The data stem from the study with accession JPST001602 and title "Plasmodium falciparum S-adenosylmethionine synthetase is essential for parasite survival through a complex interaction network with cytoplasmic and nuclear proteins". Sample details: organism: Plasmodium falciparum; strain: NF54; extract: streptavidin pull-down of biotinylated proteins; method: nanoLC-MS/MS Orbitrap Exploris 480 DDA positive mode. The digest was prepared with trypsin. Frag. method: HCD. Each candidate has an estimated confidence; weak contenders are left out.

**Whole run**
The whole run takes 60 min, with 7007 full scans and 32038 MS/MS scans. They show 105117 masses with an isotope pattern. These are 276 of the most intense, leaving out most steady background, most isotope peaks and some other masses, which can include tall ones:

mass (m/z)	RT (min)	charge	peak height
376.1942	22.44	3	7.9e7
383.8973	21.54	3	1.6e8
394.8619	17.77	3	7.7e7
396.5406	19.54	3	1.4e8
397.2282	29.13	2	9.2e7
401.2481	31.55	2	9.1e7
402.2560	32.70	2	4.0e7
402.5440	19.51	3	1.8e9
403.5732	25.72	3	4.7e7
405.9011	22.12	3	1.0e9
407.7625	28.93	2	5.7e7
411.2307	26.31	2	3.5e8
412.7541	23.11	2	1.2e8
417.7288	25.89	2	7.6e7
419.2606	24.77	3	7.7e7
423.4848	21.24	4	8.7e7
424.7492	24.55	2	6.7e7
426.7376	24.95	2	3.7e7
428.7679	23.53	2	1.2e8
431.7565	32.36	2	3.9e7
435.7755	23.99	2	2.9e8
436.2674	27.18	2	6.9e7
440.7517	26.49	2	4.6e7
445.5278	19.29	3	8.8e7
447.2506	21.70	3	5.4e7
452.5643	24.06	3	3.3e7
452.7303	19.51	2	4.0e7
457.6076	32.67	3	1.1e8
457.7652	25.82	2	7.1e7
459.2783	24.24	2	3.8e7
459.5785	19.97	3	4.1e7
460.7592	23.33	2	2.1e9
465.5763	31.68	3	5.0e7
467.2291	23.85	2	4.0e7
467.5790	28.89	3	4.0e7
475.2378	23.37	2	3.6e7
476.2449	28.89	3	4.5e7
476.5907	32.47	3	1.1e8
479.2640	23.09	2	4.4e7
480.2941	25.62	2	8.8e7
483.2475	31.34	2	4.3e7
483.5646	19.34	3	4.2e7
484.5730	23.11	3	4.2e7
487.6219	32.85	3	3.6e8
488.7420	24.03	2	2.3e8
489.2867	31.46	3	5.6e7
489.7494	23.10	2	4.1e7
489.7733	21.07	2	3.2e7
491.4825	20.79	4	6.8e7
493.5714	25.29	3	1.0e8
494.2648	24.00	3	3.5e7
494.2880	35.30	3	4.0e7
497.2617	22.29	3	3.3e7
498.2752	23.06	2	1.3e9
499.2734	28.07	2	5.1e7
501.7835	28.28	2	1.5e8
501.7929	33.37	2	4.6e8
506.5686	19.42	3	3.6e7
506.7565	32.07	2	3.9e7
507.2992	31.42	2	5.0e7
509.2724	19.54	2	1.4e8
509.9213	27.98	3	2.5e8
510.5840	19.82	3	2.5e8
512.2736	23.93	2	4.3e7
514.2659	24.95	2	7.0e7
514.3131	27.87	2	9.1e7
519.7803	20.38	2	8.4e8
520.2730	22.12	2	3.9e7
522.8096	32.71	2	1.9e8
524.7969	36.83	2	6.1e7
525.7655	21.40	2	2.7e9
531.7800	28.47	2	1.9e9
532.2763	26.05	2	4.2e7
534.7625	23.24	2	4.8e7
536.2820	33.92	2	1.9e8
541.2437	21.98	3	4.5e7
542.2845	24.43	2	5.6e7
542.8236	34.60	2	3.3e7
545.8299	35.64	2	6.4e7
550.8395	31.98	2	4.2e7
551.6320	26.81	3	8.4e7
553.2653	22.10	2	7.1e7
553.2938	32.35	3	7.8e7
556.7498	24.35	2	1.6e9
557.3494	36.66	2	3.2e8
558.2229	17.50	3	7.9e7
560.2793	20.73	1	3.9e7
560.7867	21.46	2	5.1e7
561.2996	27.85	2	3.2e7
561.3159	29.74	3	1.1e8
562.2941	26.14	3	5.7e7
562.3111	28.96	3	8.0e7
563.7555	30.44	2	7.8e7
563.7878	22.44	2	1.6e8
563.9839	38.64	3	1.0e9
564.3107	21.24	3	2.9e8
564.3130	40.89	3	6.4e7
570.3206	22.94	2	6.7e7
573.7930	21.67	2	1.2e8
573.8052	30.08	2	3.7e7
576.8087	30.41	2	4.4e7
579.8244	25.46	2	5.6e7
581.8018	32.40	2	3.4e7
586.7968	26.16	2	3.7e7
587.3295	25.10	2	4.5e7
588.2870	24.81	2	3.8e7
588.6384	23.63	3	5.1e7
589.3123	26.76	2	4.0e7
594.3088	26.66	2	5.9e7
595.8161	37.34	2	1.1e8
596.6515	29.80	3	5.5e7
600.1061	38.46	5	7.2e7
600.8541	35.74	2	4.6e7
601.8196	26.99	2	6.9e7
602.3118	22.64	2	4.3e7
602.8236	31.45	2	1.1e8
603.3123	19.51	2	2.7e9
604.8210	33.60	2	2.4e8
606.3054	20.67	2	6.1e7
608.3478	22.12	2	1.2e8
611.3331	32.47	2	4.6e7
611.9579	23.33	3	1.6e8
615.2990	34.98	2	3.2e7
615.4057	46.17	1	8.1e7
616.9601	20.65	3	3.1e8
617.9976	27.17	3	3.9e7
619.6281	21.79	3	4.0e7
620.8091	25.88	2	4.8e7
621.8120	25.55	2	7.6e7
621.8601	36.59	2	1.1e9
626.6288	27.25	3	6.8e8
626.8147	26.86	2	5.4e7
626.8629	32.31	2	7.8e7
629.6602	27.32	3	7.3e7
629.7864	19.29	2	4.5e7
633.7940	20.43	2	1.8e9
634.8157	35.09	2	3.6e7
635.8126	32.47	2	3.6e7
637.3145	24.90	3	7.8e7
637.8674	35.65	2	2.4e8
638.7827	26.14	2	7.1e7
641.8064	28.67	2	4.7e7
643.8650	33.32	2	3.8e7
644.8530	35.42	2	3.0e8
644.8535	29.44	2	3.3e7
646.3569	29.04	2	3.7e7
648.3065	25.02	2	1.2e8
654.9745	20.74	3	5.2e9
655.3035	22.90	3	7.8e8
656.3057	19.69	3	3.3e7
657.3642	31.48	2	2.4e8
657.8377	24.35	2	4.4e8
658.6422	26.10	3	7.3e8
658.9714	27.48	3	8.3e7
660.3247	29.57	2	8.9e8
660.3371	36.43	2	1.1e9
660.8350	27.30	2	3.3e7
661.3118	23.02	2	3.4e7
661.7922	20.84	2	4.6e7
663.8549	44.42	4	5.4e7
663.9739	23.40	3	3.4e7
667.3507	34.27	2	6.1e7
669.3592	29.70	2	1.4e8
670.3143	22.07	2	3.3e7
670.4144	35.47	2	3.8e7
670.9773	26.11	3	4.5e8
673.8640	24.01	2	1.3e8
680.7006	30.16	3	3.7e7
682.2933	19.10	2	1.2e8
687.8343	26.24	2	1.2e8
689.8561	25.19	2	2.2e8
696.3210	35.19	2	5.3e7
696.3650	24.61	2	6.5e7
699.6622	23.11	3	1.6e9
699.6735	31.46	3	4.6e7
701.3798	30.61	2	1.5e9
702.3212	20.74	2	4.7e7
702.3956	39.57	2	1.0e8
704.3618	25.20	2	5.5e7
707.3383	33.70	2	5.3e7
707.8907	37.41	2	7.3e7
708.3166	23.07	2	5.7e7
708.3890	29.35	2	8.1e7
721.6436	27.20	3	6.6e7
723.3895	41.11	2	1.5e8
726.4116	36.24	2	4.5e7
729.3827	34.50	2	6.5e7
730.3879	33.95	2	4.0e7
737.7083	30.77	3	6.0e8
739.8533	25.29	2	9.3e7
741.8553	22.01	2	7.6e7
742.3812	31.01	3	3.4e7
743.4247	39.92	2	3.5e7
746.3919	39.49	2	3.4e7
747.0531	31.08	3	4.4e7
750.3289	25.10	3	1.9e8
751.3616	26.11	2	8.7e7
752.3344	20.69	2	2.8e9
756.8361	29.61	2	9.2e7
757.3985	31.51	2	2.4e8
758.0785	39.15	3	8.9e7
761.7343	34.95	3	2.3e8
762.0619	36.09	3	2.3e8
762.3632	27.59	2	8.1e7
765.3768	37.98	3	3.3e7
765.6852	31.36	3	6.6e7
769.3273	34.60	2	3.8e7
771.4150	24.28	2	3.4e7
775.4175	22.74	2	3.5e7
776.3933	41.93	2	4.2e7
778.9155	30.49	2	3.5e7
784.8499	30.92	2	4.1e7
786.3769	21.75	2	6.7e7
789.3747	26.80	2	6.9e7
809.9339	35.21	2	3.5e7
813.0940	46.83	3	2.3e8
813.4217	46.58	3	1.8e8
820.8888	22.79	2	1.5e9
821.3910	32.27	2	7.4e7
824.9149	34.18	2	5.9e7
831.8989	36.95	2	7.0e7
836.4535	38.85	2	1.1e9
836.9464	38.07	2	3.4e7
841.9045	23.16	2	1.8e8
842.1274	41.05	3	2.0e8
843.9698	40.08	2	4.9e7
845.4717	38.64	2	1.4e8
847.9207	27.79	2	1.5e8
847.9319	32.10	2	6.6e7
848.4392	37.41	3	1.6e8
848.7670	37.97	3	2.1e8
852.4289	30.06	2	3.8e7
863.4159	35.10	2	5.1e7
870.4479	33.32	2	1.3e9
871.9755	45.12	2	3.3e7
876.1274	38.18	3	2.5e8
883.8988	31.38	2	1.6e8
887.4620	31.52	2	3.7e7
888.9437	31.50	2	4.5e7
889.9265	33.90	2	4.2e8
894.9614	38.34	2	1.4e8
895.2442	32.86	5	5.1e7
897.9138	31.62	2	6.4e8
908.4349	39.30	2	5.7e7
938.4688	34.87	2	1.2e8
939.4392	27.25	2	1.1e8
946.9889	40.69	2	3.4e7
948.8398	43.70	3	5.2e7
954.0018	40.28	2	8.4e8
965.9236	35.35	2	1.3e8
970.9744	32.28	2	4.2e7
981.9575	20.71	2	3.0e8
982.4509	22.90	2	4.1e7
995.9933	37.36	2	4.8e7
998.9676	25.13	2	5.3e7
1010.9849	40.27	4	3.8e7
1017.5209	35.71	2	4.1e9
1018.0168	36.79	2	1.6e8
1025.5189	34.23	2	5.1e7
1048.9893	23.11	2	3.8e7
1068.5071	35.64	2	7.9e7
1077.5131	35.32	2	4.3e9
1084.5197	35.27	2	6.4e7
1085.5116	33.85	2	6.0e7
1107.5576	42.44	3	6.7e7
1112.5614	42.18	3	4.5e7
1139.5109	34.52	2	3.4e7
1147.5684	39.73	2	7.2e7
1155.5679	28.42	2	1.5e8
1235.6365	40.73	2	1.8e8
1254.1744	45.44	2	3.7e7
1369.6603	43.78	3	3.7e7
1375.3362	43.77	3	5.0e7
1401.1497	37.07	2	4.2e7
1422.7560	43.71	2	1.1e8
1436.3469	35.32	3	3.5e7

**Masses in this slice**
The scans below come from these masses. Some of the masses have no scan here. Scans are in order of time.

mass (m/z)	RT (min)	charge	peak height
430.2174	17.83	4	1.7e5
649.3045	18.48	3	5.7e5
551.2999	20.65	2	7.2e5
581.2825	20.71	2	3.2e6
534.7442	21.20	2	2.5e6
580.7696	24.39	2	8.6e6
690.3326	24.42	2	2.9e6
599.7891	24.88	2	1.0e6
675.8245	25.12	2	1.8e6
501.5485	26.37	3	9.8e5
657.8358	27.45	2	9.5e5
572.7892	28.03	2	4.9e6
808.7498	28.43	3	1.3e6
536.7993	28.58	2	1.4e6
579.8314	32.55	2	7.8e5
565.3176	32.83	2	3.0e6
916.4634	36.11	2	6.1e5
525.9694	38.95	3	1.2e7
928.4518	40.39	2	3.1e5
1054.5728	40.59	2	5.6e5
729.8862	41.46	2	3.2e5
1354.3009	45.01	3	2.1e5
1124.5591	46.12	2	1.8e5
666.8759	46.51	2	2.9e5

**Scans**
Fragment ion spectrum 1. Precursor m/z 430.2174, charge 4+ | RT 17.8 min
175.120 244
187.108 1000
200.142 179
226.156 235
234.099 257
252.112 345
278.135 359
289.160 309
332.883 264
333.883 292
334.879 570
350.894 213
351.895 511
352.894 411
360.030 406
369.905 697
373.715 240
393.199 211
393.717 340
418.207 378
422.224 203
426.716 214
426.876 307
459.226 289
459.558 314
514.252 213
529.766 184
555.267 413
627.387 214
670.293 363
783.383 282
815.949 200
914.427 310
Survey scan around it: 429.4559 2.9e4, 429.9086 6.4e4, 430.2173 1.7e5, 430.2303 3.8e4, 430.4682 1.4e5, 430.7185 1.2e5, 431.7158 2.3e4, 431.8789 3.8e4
Top hit: DVKPHNIMIDHENR (0.99)
Identified fragments:
y1: 175.120
a2: 187.108
KP internal: 226.156
HN internal: 252.112
y4++: 278.135
y2: 289.160
b7-H2O++: 393.717
y3: 418.207
y10+++: 426.876
y11+++: 459.226
y11+++ isotope: 459.558
y8++: 514.252
y4: 555.267
y5: 670.293
y6: 783.383
y7: 914.427

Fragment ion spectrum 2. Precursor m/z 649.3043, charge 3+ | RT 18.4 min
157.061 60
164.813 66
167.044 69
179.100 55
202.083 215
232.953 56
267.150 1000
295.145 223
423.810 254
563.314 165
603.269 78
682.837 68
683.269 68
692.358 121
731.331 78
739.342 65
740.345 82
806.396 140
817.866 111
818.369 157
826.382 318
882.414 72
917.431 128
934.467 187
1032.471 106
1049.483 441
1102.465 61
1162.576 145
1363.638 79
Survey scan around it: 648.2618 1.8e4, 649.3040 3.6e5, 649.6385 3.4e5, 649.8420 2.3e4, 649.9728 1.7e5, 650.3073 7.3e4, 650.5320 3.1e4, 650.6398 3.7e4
Top hit: FFSSNSNIDQNESSNKK (0.99)
Identified fragments:
SN internal: 202.083
a2: 267.150
b2: 295.145
y5: 563.314
y6: 692.358
y13++: 739.342
y7: 806.396
y15-NH3++: 817.866
y15-NH3++ isotope: 818.369
y15++: 826.382
y8-NH3: 917.431
y8: 934.467
y9-NH3: 1032.471
y9: 1049.483
y10: 1162.576
y12: 1363.638

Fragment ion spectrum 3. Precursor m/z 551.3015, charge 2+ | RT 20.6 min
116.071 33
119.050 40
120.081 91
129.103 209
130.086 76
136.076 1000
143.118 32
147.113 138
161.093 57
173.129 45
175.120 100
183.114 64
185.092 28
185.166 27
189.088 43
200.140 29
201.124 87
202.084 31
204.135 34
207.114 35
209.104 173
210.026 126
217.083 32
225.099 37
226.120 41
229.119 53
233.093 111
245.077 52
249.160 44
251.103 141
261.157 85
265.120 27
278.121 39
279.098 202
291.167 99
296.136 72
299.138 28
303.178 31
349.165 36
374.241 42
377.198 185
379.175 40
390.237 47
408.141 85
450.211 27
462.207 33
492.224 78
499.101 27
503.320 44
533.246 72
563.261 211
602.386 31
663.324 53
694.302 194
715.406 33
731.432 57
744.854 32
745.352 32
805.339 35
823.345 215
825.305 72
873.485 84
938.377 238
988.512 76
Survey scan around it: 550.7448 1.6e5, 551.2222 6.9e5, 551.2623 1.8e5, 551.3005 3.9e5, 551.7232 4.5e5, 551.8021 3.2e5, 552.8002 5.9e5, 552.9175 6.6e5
Top hit: LDGTNNLINK (0.90)
Identified fragments:
y1-H2O: 129.103
y1-NH3: 130.086
y1: 147.113
a2: 201.124
b2: 229.119
y2: 261.157
y3: 374.241
y6: 715.406
y8: 873.485
y9: 988.512
Probably mixed in: YDEMADAMR/2 at m/z 551.22, with y1 175.120, b2 279.098, y3 377.198, b3 408.141, y4 492.224, y5 563.261, y6 694.302, y7 823.345, y8 938.377

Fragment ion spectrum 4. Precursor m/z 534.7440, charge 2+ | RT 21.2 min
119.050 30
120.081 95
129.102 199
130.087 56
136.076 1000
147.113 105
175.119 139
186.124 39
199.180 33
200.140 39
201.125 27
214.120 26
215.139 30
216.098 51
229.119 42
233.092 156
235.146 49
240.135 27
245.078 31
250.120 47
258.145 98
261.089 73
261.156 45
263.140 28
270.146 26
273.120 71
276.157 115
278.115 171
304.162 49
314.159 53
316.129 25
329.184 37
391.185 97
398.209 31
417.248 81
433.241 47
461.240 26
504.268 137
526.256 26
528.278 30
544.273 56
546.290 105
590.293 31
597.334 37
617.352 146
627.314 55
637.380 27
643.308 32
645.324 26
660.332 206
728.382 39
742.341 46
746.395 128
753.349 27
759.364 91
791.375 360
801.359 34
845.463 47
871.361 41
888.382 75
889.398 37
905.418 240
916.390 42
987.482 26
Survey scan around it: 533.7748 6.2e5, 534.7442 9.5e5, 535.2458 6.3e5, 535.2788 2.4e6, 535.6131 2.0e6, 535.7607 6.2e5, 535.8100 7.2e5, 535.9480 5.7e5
Top hit: YNMNELER (0.99)
Identified fragments:
imm(Y): 136.076
y1: 175.119
a2: 250.120
b2-NH3: 261.089
b2: 278.115
y2: 304.162
y3: 417.248
y4-H2O: 528.278
y4: 546.290
y5-NH3: 643.308
y5: 660.332
y6: 791.375
y7: 905.418
Probably mixed in: KAESQTNVEILDEK/3 at m/z 535.28, with y1 147.113, b2 200.140, y2 276.157, b3 329.184, y3 391.185, y4 504.268, b5 544.273, y5 617.352, b6 645.324, y6 746.395, b7 759.364, y7 845.463, b9 987.482

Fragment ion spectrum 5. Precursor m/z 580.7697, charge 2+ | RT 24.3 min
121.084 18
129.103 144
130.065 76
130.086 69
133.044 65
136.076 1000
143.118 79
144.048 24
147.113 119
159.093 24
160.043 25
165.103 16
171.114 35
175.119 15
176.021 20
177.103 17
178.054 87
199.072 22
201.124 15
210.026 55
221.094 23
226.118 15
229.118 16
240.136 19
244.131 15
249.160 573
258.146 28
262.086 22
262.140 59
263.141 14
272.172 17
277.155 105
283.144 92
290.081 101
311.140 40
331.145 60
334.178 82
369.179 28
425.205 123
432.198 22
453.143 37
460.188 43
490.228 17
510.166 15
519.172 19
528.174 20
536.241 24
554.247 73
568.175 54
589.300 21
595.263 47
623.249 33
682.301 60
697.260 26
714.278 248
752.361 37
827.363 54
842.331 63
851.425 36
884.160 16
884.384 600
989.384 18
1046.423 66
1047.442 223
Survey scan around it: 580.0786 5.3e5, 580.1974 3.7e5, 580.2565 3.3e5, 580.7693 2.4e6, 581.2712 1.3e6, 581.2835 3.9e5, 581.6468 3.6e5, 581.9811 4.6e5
Top hit: LYGIC[+57.0215]EYDK (0.99)
Identified fragments:
y1-H2O: 129.103
y1-NH3: 130.086
imm(C(cam)): 133.044
imm(Y): 136.076
GI-CO internal: 143.118
y1: 147.113
GI internal: 171.114
YG internal: 221.094
y2-H2O: 244.131
a2: 249.160
C[+57.0215]E-CO internal: 262.086
y2: 262.140
b2: 277.155
C[+57.0215]E internal: 290.081
GIC[+57.0215] internal: 331.145
b3: 334.178
y3: 425.205
C[+57.0215]EY internal: 453.143
GIC[+57.0215]E internal: 460.188
y4-H2O: 536.241
y4: 554.247
C[+57.0215]EYD internal: 568.175
y5: 714.278
y6: 827.363
y7: 884.384
y8: 1047.442
Probably mixed in: YFVYVDNNK/2 at m/z 581.28, with b2 311.140, y4 490.228, y5 589.300, y6 752.361, y7 851.425

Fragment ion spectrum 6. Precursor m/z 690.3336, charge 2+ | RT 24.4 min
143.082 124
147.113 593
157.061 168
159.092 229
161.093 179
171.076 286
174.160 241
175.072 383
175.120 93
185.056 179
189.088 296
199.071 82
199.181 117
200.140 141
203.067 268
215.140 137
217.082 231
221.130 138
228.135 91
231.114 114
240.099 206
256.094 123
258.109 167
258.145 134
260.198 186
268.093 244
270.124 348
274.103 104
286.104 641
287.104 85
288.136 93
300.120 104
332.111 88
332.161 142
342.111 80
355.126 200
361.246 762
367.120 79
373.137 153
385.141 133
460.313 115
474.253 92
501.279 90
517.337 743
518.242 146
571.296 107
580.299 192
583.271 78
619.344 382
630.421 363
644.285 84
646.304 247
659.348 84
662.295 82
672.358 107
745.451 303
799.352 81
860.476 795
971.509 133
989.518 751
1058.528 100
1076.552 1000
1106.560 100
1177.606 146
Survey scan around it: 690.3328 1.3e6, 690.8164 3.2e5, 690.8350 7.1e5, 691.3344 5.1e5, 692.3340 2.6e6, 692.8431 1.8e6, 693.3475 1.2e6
Top hit: DSTSEDDIGVTIK (0.99)
Identified fragments:
y1: 147.113
ST-CO internal: 161.093
ST-H2O internal: 171.076
a2: 175.072
b2-H2O: 185.056
ST internal: 189.088
SE-H2O internal: 199.071
b2: 203.067
TI internal: 215.140
SE internal: 217.082
GVT internal: 258.145
y2: 260.198
b3-H2O: 286.104
SED internal: 332.111
y3: 361.246
b4-H2O: 373.137
y4: 460.313
y5: 517.337
y11-H2O++: 580.299
y6: 630.421
y7: 745.451
y8: 860.476
y9-H2O: 971.509
y9: 989.518
y10: 1076.552
y11: 1177.606

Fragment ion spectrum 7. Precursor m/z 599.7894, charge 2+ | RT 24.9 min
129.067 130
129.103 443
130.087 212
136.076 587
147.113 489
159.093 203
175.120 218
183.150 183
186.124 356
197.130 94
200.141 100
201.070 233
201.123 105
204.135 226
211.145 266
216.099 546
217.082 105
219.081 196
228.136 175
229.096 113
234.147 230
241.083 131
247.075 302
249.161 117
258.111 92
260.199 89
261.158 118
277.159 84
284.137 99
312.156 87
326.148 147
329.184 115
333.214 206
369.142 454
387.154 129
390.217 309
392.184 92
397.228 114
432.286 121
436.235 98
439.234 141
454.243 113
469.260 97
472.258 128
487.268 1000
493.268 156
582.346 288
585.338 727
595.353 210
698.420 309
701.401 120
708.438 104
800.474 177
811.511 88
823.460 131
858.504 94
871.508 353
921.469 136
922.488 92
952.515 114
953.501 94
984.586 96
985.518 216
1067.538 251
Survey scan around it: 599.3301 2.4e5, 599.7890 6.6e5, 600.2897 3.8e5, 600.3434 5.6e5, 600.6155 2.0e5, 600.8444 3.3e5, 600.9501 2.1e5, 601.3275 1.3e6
Top hit: MDEDIYVVSK (0.99)
Identified fragments:
y1-H2O: 129.103
y1-NH3: 130.087
imm(Y): 136.076
y1: 147.113
a2: 219.081
y2: 234.147
b2: 247.075
y3: 333.214
DIY internal: 392.184
y4: 432.286
y5: 595.353
y6: 708.438
y7: 823.460
y8: 952.515
y9: 1067.538

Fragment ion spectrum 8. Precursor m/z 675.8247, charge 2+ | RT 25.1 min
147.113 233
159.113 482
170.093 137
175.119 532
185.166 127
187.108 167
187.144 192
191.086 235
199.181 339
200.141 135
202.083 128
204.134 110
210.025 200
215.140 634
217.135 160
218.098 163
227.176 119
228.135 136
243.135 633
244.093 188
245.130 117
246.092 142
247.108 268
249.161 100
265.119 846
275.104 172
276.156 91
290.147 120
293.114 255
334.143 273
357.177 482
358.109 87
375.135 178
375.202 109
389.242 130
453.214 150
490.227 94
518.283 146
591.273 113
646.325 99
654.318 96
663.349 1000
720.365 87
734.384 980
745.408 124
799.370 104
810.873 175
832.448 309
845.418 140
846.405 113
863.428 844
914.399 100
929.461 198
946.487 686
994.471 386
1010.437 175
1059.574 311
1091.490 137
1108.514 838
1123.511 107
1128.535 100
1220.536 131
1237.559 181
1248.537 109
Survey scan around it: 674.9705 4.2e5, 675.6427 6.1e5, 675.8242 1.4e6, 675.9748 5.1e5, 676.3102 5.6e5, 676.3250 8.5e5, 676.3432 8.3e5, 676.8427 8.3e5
Top hit: IENMEAPIYDR (0.99)
Identified fragments:
y1: 175.119
a2: 215.140
NM-CO internal: 218.098
b2: 243.135
EN internal: 244.093
NM internal: 246.092
y2: 290.147
b3: 357.177
ENM internal: 375.135
y3: 453.214
y5-NH3: 646.325
y5: 663.349
y6: 734.384
y7-H2O: 845.418
y7-NH3: 846.405
y7: 863.428
y8: 994.471
y9-NH3: 1091.490
y9: 1108.514
y10-NH3: 1220.536
y10: 1237.559

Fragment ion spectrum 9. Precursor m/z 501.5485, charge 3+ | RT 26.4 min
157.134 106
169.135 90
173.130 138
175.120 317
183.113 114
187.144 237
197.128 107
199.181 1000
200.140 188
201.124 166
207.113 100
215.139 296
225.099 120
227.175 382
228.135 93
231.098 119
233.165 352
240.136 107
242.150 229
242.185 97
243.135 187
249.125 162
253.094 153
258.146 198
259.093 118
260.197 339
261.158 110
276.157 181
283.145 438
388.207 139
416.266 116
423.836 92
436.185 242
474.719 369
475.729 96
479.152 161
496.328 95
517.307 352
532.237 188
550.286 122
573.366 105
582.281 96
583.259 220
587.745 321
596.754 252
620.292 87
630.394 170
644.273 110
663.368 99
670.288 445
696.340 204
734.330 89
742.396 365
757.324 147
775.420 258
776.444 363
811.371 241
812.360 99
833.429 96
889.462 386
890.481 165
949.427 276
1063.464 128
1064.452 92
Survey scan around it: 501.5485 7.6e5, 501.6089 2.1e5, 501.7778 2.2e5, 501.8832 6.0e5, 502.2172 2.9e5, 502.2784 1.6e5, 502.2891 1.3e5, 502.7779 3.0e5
Top hit: YFEDHDLFC[+57.0215]EK (0.99)
Identified fragments:
y2-H2O: 258.146
y2: 276.157
a2: 283.145
y3: 436.185
y7++: 474.719
y8++: 532.237
y4: 583.259
y9-H2O++: 587.745
y9++: 596.754
y10++: 670.288
y5: 696.340
y6: 811.371
y8: 1063.464

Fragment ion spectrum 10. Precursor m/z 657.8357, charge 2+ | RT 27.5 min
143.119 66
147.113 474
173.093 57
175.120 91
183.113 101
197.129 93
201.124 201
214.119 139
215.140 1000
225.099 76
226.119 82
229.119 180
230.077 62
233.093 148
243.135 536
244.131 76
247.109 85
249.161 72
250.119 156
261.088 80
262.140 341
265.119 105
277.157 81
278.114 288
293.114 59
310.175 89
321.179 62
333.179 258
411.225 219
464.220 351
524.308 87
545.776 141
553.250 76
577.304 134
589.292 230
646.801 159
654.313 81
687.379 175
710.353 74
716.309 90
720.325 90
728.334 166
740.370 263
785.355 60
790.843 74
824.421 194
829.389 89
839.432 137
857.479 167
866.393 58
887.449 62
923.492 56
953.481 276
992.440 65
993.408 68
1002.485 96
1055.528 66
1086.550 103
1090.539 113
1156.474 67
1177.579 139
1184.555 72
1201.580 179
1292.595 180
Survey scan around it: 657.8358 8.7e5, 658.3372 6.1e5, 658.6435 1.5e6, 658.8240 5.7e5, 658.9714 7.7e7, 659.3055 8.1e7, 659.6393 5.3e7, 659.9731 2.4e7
Top hit: IDNDGLYITYK (0.99)
Identified fragments:
y1: 147.113
a2: 201.124
b2: 229.119
y2: 310.175
y3: 411.225
y4: 524.308
y5: 687.379
y7: 857.479
y9: 1086.550
y10-NH3: 1184.555
y10: 1201.580
Probably mixed in: LEYNYNSHNVYIMADK/3 at m/z 658.64, with b2 243.135, y2 262.140, y3 333.179, y4 464.220, y5 577.304, y6 740.370, y7 839.432, y8 953.481, y9 1090.539

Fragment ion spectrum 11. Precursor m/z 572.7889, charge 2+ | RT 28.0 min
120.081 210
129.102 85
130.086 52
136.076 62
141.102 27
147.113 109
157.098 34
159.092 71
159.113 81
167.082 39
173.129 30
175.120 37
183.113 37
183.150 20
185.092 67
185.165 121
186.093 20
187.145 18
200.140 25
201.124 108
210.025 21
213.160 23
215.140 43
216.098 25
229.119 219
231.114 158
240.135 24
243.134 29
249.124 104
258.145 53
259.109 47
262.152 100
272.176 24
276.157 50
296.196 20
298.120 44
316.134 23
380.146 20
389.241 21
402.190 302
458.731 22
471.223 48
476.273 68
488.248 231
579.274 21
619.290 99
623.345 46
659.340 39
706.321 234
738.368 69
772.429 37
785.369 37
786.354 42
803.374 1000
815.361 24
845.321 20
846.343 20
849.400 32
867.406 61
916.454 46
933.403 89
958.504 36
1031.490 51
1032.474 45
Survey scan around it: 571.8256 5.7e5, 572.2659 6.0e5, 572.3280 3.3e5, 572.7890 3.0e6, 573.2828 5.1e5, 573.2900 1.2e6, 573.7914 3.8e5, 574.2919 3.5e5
Top hit: LDIPSMPESR (0.99)
Identified fragments:
PS-CO internal: 157.098
PS-H2O internal: 167.082
y1: 175.120
PS internal: 185.092
a2: 201.124
b2: 229.119
y2: 262.152
PSM-H2O internal: 298.120
PSM internal: 316.134
y7++: 402.190
y8++: 458.731
y4-NH3: 471.223
y4: 488.248
y5: 619.290
y6: 706.321
y7-H2O: 785.369
y7-NH3: 786.354
y7: 803.374
y8: 916.454
y9: 1031.490
Probably mixed in: EFEDFSLEK/2 at m/z 572.27, with y1 147.113, y2 276.157, y3 389.241, y4 476.273, y5 623.345, y6 738.368, y7 867.406

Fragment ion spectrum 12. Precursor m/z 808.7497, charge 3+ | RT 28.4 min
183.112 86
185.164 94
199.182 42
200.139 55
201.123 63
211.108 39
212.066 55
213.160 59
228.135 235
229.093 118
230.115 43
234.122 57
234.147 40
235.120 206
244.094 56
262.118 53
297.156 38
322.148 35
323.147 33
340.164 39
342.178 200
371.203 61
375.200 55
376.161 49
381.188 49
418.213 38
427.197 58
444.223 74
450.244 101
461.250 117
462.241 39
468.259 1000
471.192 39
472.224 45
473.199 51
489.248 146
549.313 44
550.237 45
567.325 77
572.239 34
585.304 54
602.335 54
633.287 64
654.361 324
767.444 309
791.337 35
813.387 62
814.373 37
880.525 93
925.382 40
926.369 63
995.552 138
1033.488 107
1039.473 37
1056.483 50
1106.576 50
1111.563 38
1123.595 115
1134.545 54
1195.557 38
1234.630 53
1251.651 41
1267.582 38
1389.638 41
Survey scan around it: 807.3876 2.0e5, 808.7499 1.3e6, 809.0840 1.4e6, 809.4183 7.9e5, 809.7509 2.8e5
Top hit: LNNFINNNQTQQDIISVPHSK (0.99)
Identified fragments:
IS-H2O internal: 183.112
a2: 200.139
IS internal: 201.123
b2-NH3: 211.108
b2: 228.135
NN internal: 229.093
QT internal: 230.115
y2: 234.147
PH internal: 235.120
QD internal: 244.094
NF internal: 262.118
b3: 342.178
y3: 371.203
NNF internal: 376.161
y4-H2O: 450.244
a4: 461.250
y4: 468.259
NNNQ internal: 471.192
b4-NH3: 472.224
TQQD internal: 473.199
b4: 489.248
y5-H2O: 549.313
y5: 567.325
b5-NH3: 585.304
b5: 602.335
y6: 654.361
y7: 767.444
b7-NH3: 813.387
y8: 880.525
y9: 995.552
y10-NH3: 1106.576
y10: 1123.595
y11-NH3: 1234.630
y11: 1251.651

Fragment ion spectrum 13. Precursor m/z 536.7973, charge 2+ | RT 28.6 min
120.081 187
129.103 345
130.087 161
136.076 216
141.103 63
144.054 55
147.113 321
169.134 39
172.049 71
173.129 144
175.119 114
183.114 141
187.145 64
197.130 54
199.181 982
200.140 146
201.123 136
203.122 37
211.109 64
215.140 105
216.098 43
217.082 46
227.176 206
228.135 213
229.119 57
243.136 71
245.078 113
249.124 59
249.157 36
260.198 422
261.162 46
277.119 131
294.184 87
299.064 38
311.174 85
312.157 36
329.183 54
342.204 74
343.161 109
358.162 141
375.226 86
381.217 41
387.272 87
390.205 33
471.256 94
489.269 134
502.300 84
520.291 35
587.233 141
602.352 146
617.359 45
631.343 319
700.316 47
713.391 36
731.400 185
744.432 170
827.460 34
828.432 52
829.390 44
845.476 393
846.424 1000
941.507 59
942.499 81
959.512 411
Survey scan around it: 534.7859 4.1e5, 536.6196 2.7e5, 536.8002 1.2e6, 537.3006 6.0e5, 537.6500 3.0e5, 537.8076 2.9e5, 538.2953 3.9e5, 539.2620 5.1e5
Top hit: LLDEINDLK (0.99)
Identified fragments:
y1-H2O: 129.103
y1-NH3: 130.087
y1: 147.113
a2: 199.181
IN-CO internal: 200.140
LD-CO internal: 201.123
EI-CO internal: 215.140
DE-CO internal: 217.082
b2: 227.176
IN internal: 228.135
LD internal: 229.119
EI internal: 243.136
DE internal: 245.078
y2: 260.198
b3: 342.204
IND internal: 343.161
LDE internal: 358.162
y3: 375.226
y4-H2O: 471.256
y4: 489.269
y5: 602.352
y6-H2O: 713.391
y6: 731.400
y7-NH3: 829.390
y7: 846.424
y8-H2O: 941.507
y8: 959.512

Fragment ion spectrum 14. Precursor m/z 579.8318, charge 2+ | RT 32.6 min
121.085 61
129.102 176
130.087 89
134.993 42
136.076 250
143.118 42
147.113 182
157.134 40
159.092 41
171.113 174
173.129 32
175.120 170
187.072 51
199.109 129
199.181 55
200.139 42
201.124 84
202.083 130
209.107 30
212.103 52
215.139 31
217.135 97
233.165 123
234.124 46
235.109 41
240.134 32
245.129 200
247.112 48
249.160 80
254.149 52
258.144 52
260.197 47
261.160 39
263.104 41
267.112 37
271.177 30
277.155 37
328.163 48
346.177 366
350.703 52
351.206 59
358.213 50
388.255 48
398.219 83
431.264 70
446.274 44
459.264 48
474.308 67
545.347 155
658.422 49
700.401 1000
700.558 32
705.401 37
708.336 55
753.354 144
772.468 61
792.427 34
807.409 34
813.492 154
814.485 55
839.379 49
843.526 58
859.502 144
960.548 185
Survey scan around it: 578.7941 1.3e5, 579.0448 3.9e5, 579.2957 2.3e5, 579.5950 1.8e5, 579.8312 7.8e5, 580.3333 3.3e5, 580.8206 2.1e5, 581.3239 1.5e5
Top hit: TPFIPESVIR (0.99)
Identified fragments:
a2: 171.113
y1: 175.120
b2: 199.109
y2-NH3: 271.177
b3-H2O: 328.163
b3: 346.177
y6++: 350.703
PFI internal: 358.213
a4: 431.264
b4: 459.264
y4: 474.308
y6: 700.401
y7: 813.492
y8: 960.548

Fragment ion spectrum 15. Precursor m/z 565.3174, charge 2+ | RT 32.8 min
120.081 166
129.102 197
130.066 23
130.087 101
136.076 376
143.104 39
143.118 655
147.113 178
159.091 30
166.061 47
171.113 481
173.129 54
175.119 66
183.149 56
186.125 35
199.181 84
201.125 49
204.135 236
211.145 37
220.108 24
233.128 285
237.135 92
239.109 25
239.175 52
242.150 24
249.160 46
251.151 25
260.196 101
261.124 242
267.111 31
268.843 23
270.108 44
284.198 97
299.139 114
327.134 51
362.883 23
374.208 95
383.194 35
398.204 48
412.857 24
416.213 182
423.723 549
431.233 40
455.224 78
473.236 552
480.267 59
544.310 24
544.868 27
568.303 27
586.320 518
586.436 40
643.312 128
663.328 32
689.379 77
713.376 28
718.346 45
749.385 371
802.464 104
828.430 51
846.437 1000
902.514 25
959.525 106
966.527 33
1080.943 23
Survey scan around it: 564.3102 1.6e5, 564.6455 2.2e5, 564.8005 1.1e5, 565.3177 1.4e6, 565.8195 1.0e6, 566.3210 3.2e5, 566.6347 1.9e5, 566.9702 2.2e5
Top hit: GILPYLGPDGK (0.99)
Identified fragments:
y1-H2O: 129.102
y1-NH3: 130.087
imm(Y): 136.076
a2: 143.118
y1: 147.113
b2: 171.113
LP-CO internal: 183.149
y2-H2O: 186.125
y2: 204.135
LP internal: 211.145
PY-CO internal: 233.128
PY internal: 261.124
GPD internal: 270.108
b3: 284.198
LPY internal: 374.208
LGPD internal: 383.194
y4-H2O: 398.204
y4: 416.213
y8++: 423.723
PYLG internal: 431.233
y5-H2O: 455.224
y5: 473.236
y9++: 480.267
b5: 544.310
y6: 586.320
PYLGPD internal: 643.312
y7: 749.385
y8-H2O: 828.430
y8: 846.437
y9: 959.525

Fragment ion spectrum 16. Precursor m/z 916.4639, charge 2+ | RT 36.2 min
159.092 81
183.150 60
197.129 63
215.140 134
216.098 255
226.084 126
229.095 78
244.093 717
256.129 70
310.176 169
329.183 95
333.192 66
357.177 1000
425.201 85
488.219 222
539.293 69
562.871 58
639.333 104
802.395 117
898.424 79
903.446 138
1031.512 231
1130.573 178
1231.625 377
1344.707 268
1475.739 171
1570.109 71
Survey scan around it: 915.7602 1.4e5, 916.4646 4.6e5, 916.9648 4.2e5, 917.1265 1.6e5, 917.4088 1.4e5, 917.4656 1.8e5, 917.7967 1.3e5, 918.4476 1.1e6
Top hit: NELMITVQTYTLDYK (0.99)
Identified fragments:
IT-H2O internal: 197.129
IT internal: 215.140
a2: 216.098
b2-H2O: 226.084
b2: 244.093
y2: 310.176
a3: 329.183
b3: 357.177
y3: 425.201
b4: 488.219
y5: 639.333
y6: 802.395
y7: 903.446
y8: 1031.512
y9: 1130.573
y10: 1231.625
y11: 1344.707
y12: 1475.739

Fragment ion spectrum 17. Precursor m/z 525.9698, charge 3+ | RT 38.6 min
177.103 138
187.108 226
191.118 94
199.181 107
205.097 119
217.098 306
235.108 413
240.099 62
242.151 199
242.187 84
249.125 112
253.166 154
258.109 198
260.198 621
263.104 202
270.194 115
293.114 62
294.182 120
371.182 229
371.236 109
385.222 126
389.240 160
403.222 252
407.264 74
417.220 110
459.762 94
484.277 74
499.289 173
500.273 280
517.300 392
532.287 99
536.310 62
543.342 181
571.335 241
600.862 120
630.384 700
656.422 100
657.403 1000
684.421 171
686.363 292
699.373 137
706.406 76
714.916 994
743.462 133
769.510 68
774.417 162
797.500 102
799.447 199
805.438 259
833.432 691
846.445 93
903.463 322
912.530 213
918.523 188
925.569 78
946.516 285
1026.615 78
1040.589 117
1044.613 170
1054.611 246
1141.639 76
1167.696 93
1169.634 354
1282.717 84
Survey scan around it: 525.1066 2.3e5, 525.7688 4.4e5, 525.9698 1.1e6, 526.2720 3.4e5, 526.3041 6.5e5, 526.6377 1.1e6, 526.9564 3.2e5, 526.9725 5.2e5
Top hit: FDLRPGFIIQELK (0.99)
Identified fragments:
GF-CO internal: 177.103
GF internal: 205.097
a2: 235.108
QE-H2O internal: 240.099
IQ internal: 242.151
y2-H2O: 242.187
QE internal: 258.109
y2: 260.198
b2: 263.104
LR internal: 270.194
DLR internal: 385.222
y3: 389.240
b7++: 417.220
IIQE internal: 484.277
y4-H2O: 499.289
y4-NH3: 500.273
y4: 517.300
b4: 532.287
y10++: 600.862
y5: 630.384
y11++: 657.403
b6: 686.363
y12-NH3++: 706.406
y12++: 714.916
y6: 743.462
a7: 805.438
b7: 833.432
a8: 918.523
b8: 946.516
y9: 1044.613

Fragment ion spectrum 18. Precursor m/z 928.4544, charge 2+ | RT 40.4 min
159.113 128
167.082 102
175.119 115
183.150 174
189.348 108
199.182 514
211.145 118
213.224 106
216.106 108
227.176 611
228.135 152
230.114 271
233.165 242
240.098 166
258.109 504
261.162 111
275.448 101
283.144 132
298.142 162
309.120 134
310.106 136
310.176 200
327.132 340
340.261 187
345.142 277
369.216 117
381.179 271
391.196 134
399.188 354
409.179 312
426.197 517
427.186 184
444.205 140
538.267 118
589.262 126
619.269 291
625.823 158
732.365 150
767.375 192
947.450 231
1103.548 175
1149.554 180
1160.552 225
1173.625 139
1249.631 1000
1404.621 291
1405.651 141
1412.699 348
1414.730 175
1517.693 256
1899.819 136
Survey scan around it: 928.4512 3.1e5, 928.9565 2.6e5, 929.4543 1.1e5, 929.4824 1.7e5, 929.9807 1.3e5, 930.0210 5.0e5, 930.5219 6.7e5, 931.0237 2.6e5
Top hit: QESVYPSALNYFFYK (0.90)
Identified fragments:
a2: 230.114
b2-H2O: 240.098
b2: 258.109
y2: 310.176
b3-H2O: 327.132
b3: 345.142
PSAL internal: 369.216
LNY internal: 391.196
b4-H2O: 426.197
b4-NH3: 427.186
b4: 444.205
LNYF internal: 538.267
b5-H2O: 589.262
y5: 767.375
y10: 1249.631
y11: 1412.699
Probably mixed in: LLILDEADELINNDEK/2 at m/z 928.98, with b2 227.176, b3 340.261, y5 619.269, y10 1160.552, y12 1404.621, y13 1517.693

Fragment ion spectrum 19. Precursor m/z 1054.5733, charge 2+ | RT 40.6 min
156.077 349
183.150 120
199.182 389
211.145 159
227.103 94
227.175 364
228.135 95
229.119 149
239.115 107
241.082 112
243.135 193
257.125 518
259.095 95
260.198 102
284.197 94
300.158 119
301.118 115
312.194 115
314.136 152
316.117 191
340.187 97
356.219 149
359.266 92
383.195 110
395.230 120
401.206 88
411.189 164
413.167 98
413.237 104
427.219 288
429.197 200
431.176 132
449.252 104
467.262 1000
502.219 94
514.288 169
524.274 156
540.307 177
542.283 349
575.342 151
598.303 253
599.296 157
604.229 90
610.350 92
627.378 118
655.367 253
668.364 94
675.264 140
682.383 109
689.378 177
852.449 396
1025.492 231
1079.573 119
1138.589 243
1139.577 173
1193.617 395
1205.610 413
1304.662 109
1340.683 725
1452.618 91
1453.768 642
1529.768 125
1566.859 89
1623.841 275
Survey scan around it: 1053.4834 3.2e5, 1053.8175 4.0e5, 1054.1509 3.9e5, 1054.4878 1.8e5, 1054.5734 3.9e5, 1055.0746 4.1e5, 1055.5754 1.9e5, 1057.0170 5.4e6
Top hit: ILEEGILFNNIYNSEVIK (0.95)
Identified fragments:
a2: 199.182
b2: 227.175
y2: 260.198
GIL internal: 284.197
EGI internal: 300.158
EEG internal: 316.117
b3: 356.219
y3: 359.266
EGIL internal: 413.237
LEEG internal: 429.197
a5: 514.288
b5-H2O: 524.274
b5: 542.283
y5: 575.342
b6: 655.367
y6: 689.378
y7: 852.449
y9: 1079.573
y10: 1193.617
y11: 1340.683
y12: 1453.768
y13: 1566.859

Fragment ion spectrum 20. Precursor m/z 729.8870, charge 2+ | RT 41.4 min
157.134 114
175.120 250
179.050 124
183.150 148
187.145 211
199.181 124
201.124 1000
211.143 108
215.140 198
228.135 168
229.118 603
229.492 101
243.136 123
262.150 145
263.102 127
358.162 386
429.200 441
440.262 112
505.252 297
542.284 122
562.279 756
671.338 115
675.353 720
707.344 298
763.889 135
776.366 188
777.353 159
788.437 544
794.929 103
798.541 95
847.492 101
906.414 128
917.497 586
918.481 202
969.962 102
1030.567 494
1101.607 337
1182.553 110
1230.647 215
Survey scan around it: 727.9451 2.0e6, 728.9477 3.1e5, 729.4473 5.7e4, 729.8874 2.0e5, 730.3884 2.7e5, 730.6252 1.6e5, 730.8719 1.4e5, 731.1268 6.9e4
Top hit: DIEALELIGSGWR (0.99)
Identified fragments:
y1: 175.120
a2: 201.124
IE-CO internal: 215.140
b2: 229.118
IE internal: 243.136
b3: 358.162
b4: 429.200
y4: 505.252
b5: 542.284
y5: 562.279
y6: 675.353
y7: 788.437
y8: 917.497
y9: 1030.567
y10: 1101.607
y11: 1230.647

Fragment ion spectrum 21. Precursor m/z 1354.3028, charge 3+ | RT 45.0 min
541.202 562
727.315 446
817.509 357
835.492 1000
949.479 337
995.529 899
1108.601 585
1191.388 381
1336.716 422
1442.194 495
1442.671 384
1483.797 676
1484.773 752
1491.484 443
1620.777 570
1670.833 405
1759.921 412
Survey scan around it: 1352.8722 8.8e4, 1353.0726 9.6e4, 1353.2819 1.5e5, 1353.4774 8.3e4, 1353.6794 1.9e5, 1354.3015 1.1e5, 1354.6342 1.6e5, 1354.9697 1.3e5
Top hit: ENNNSYVNQDGN[+0.9840]NTEQHQVDYIFDILC[+57.0215]PTYITLK (0.20) / ENNNSYVNQDGNNTEQHQVDYIFDILC[+57.0215]PTYITLK via the M+1 peak (0.15) / ENNNSYVNQDGNN[+0.9840]TEQHQVDYIFDILC[+57.0215]PTYITLK (0.15) / other (0.50)
Identified fragments for the first candidate:
b5-H2O: 541.202
y7: 835.492
y8: 995.529
y9: 1108.601
y11: 1336.716
y24++: 1442.194
y12: 1483.797
y27++: 1620.777
y14: 1759.921

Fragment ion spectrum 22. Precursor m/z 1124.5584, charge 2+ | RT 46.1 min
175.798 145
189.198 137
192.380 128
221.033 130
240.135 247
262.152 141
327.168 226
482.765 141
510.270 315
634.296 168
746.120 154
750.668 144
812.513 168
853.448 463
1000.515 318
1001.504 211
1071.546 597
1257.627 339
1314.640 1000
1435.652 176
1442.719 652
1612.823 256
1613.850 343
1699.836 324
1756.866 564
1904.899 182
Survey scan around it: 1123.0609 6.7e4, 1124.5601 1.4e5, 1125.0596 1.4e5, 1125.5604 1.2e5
Top hit: GTVSFGSGLQGWAFTLETFSR (0.99)
Identified fragments:
b3-H2O: 240.135
y2: 262.152
b4-H2O: 327.168
y4: 510.270
y7: 853.448
y8: 1000.515
y9: 1071.546
y10: 1257.627
y11: 1314.640
y12: 1442.719
y14: 1612.823
y15: 1699.836
y16: 1756.866

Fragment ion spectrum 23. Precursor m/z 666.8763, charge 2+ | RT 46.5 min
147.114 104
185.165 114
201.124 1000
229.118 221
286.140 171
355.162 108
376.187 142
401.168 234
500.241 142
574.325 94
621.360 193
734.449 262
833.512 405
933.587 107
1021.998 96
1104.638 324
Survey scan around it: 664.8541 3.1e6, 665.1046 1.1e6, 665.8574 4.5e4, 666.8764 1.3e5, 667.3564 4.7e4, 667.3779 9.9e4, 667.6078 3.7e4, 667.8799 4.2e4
Top hit: N[+0.9840]LGDVVLFDIVK (0.98)
Identified fragments:
y1: 147.114
a2: 201.124
b2: 229.118
b3: 286.140
LFD internal: 376.187
b4: 401.168
b5: 500.241
y5: 621.360
y6: 734.449
y7: 833.512
y10: 1104.638

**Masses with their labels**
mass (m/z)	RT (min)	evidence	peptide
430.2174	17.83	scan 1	DVKPHNIMIDHENR
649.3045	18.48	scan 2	FFSSNSNIDQNESSNKK
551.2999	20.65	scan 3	LDGTNNLINK
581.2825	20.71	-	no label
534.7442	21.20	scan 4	YNMNELER
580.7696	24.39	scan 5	LYGIC[+57.0215]EYDK
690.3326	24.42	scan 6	DSTSEDDIGVTIK
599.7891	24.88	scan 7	MDEDIYVVSK
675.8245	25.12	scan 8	IENMEAPIYDR
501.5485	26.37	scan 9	YFEDHDLFC[+57.0215]EK
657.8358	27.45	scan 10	IDNDGLYITYK
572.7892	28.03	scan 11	LDIPSMPESR
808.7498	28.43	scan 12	LNNFINNNQTQQDIISVPHSK
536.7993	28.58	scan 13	LLDEINDLK
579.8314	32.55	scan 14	TPFIPESVIR
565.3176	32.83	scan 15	GILPYLGPDGK
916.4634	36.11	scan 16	NELMITVQTYTLDYK
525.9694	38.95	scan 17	FDLRPGFIIQELK
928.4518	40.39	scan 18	QESVYPSALNYFFYK
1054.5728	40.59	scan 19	ILEEGILFNNIYNSEVIK
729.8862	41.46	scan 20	DIEALELIGSGWR
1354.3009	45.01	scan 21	ENNNSYVNQDGN[+0.9840]NTEQHQVDYIFDILC[+57.0215]PTYITLK (only a guess)
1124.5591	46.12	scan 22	GTVSFGSGLQGWAFTLETFSR
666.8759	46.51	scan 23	N[+0.9840]LGDVVLFDIVK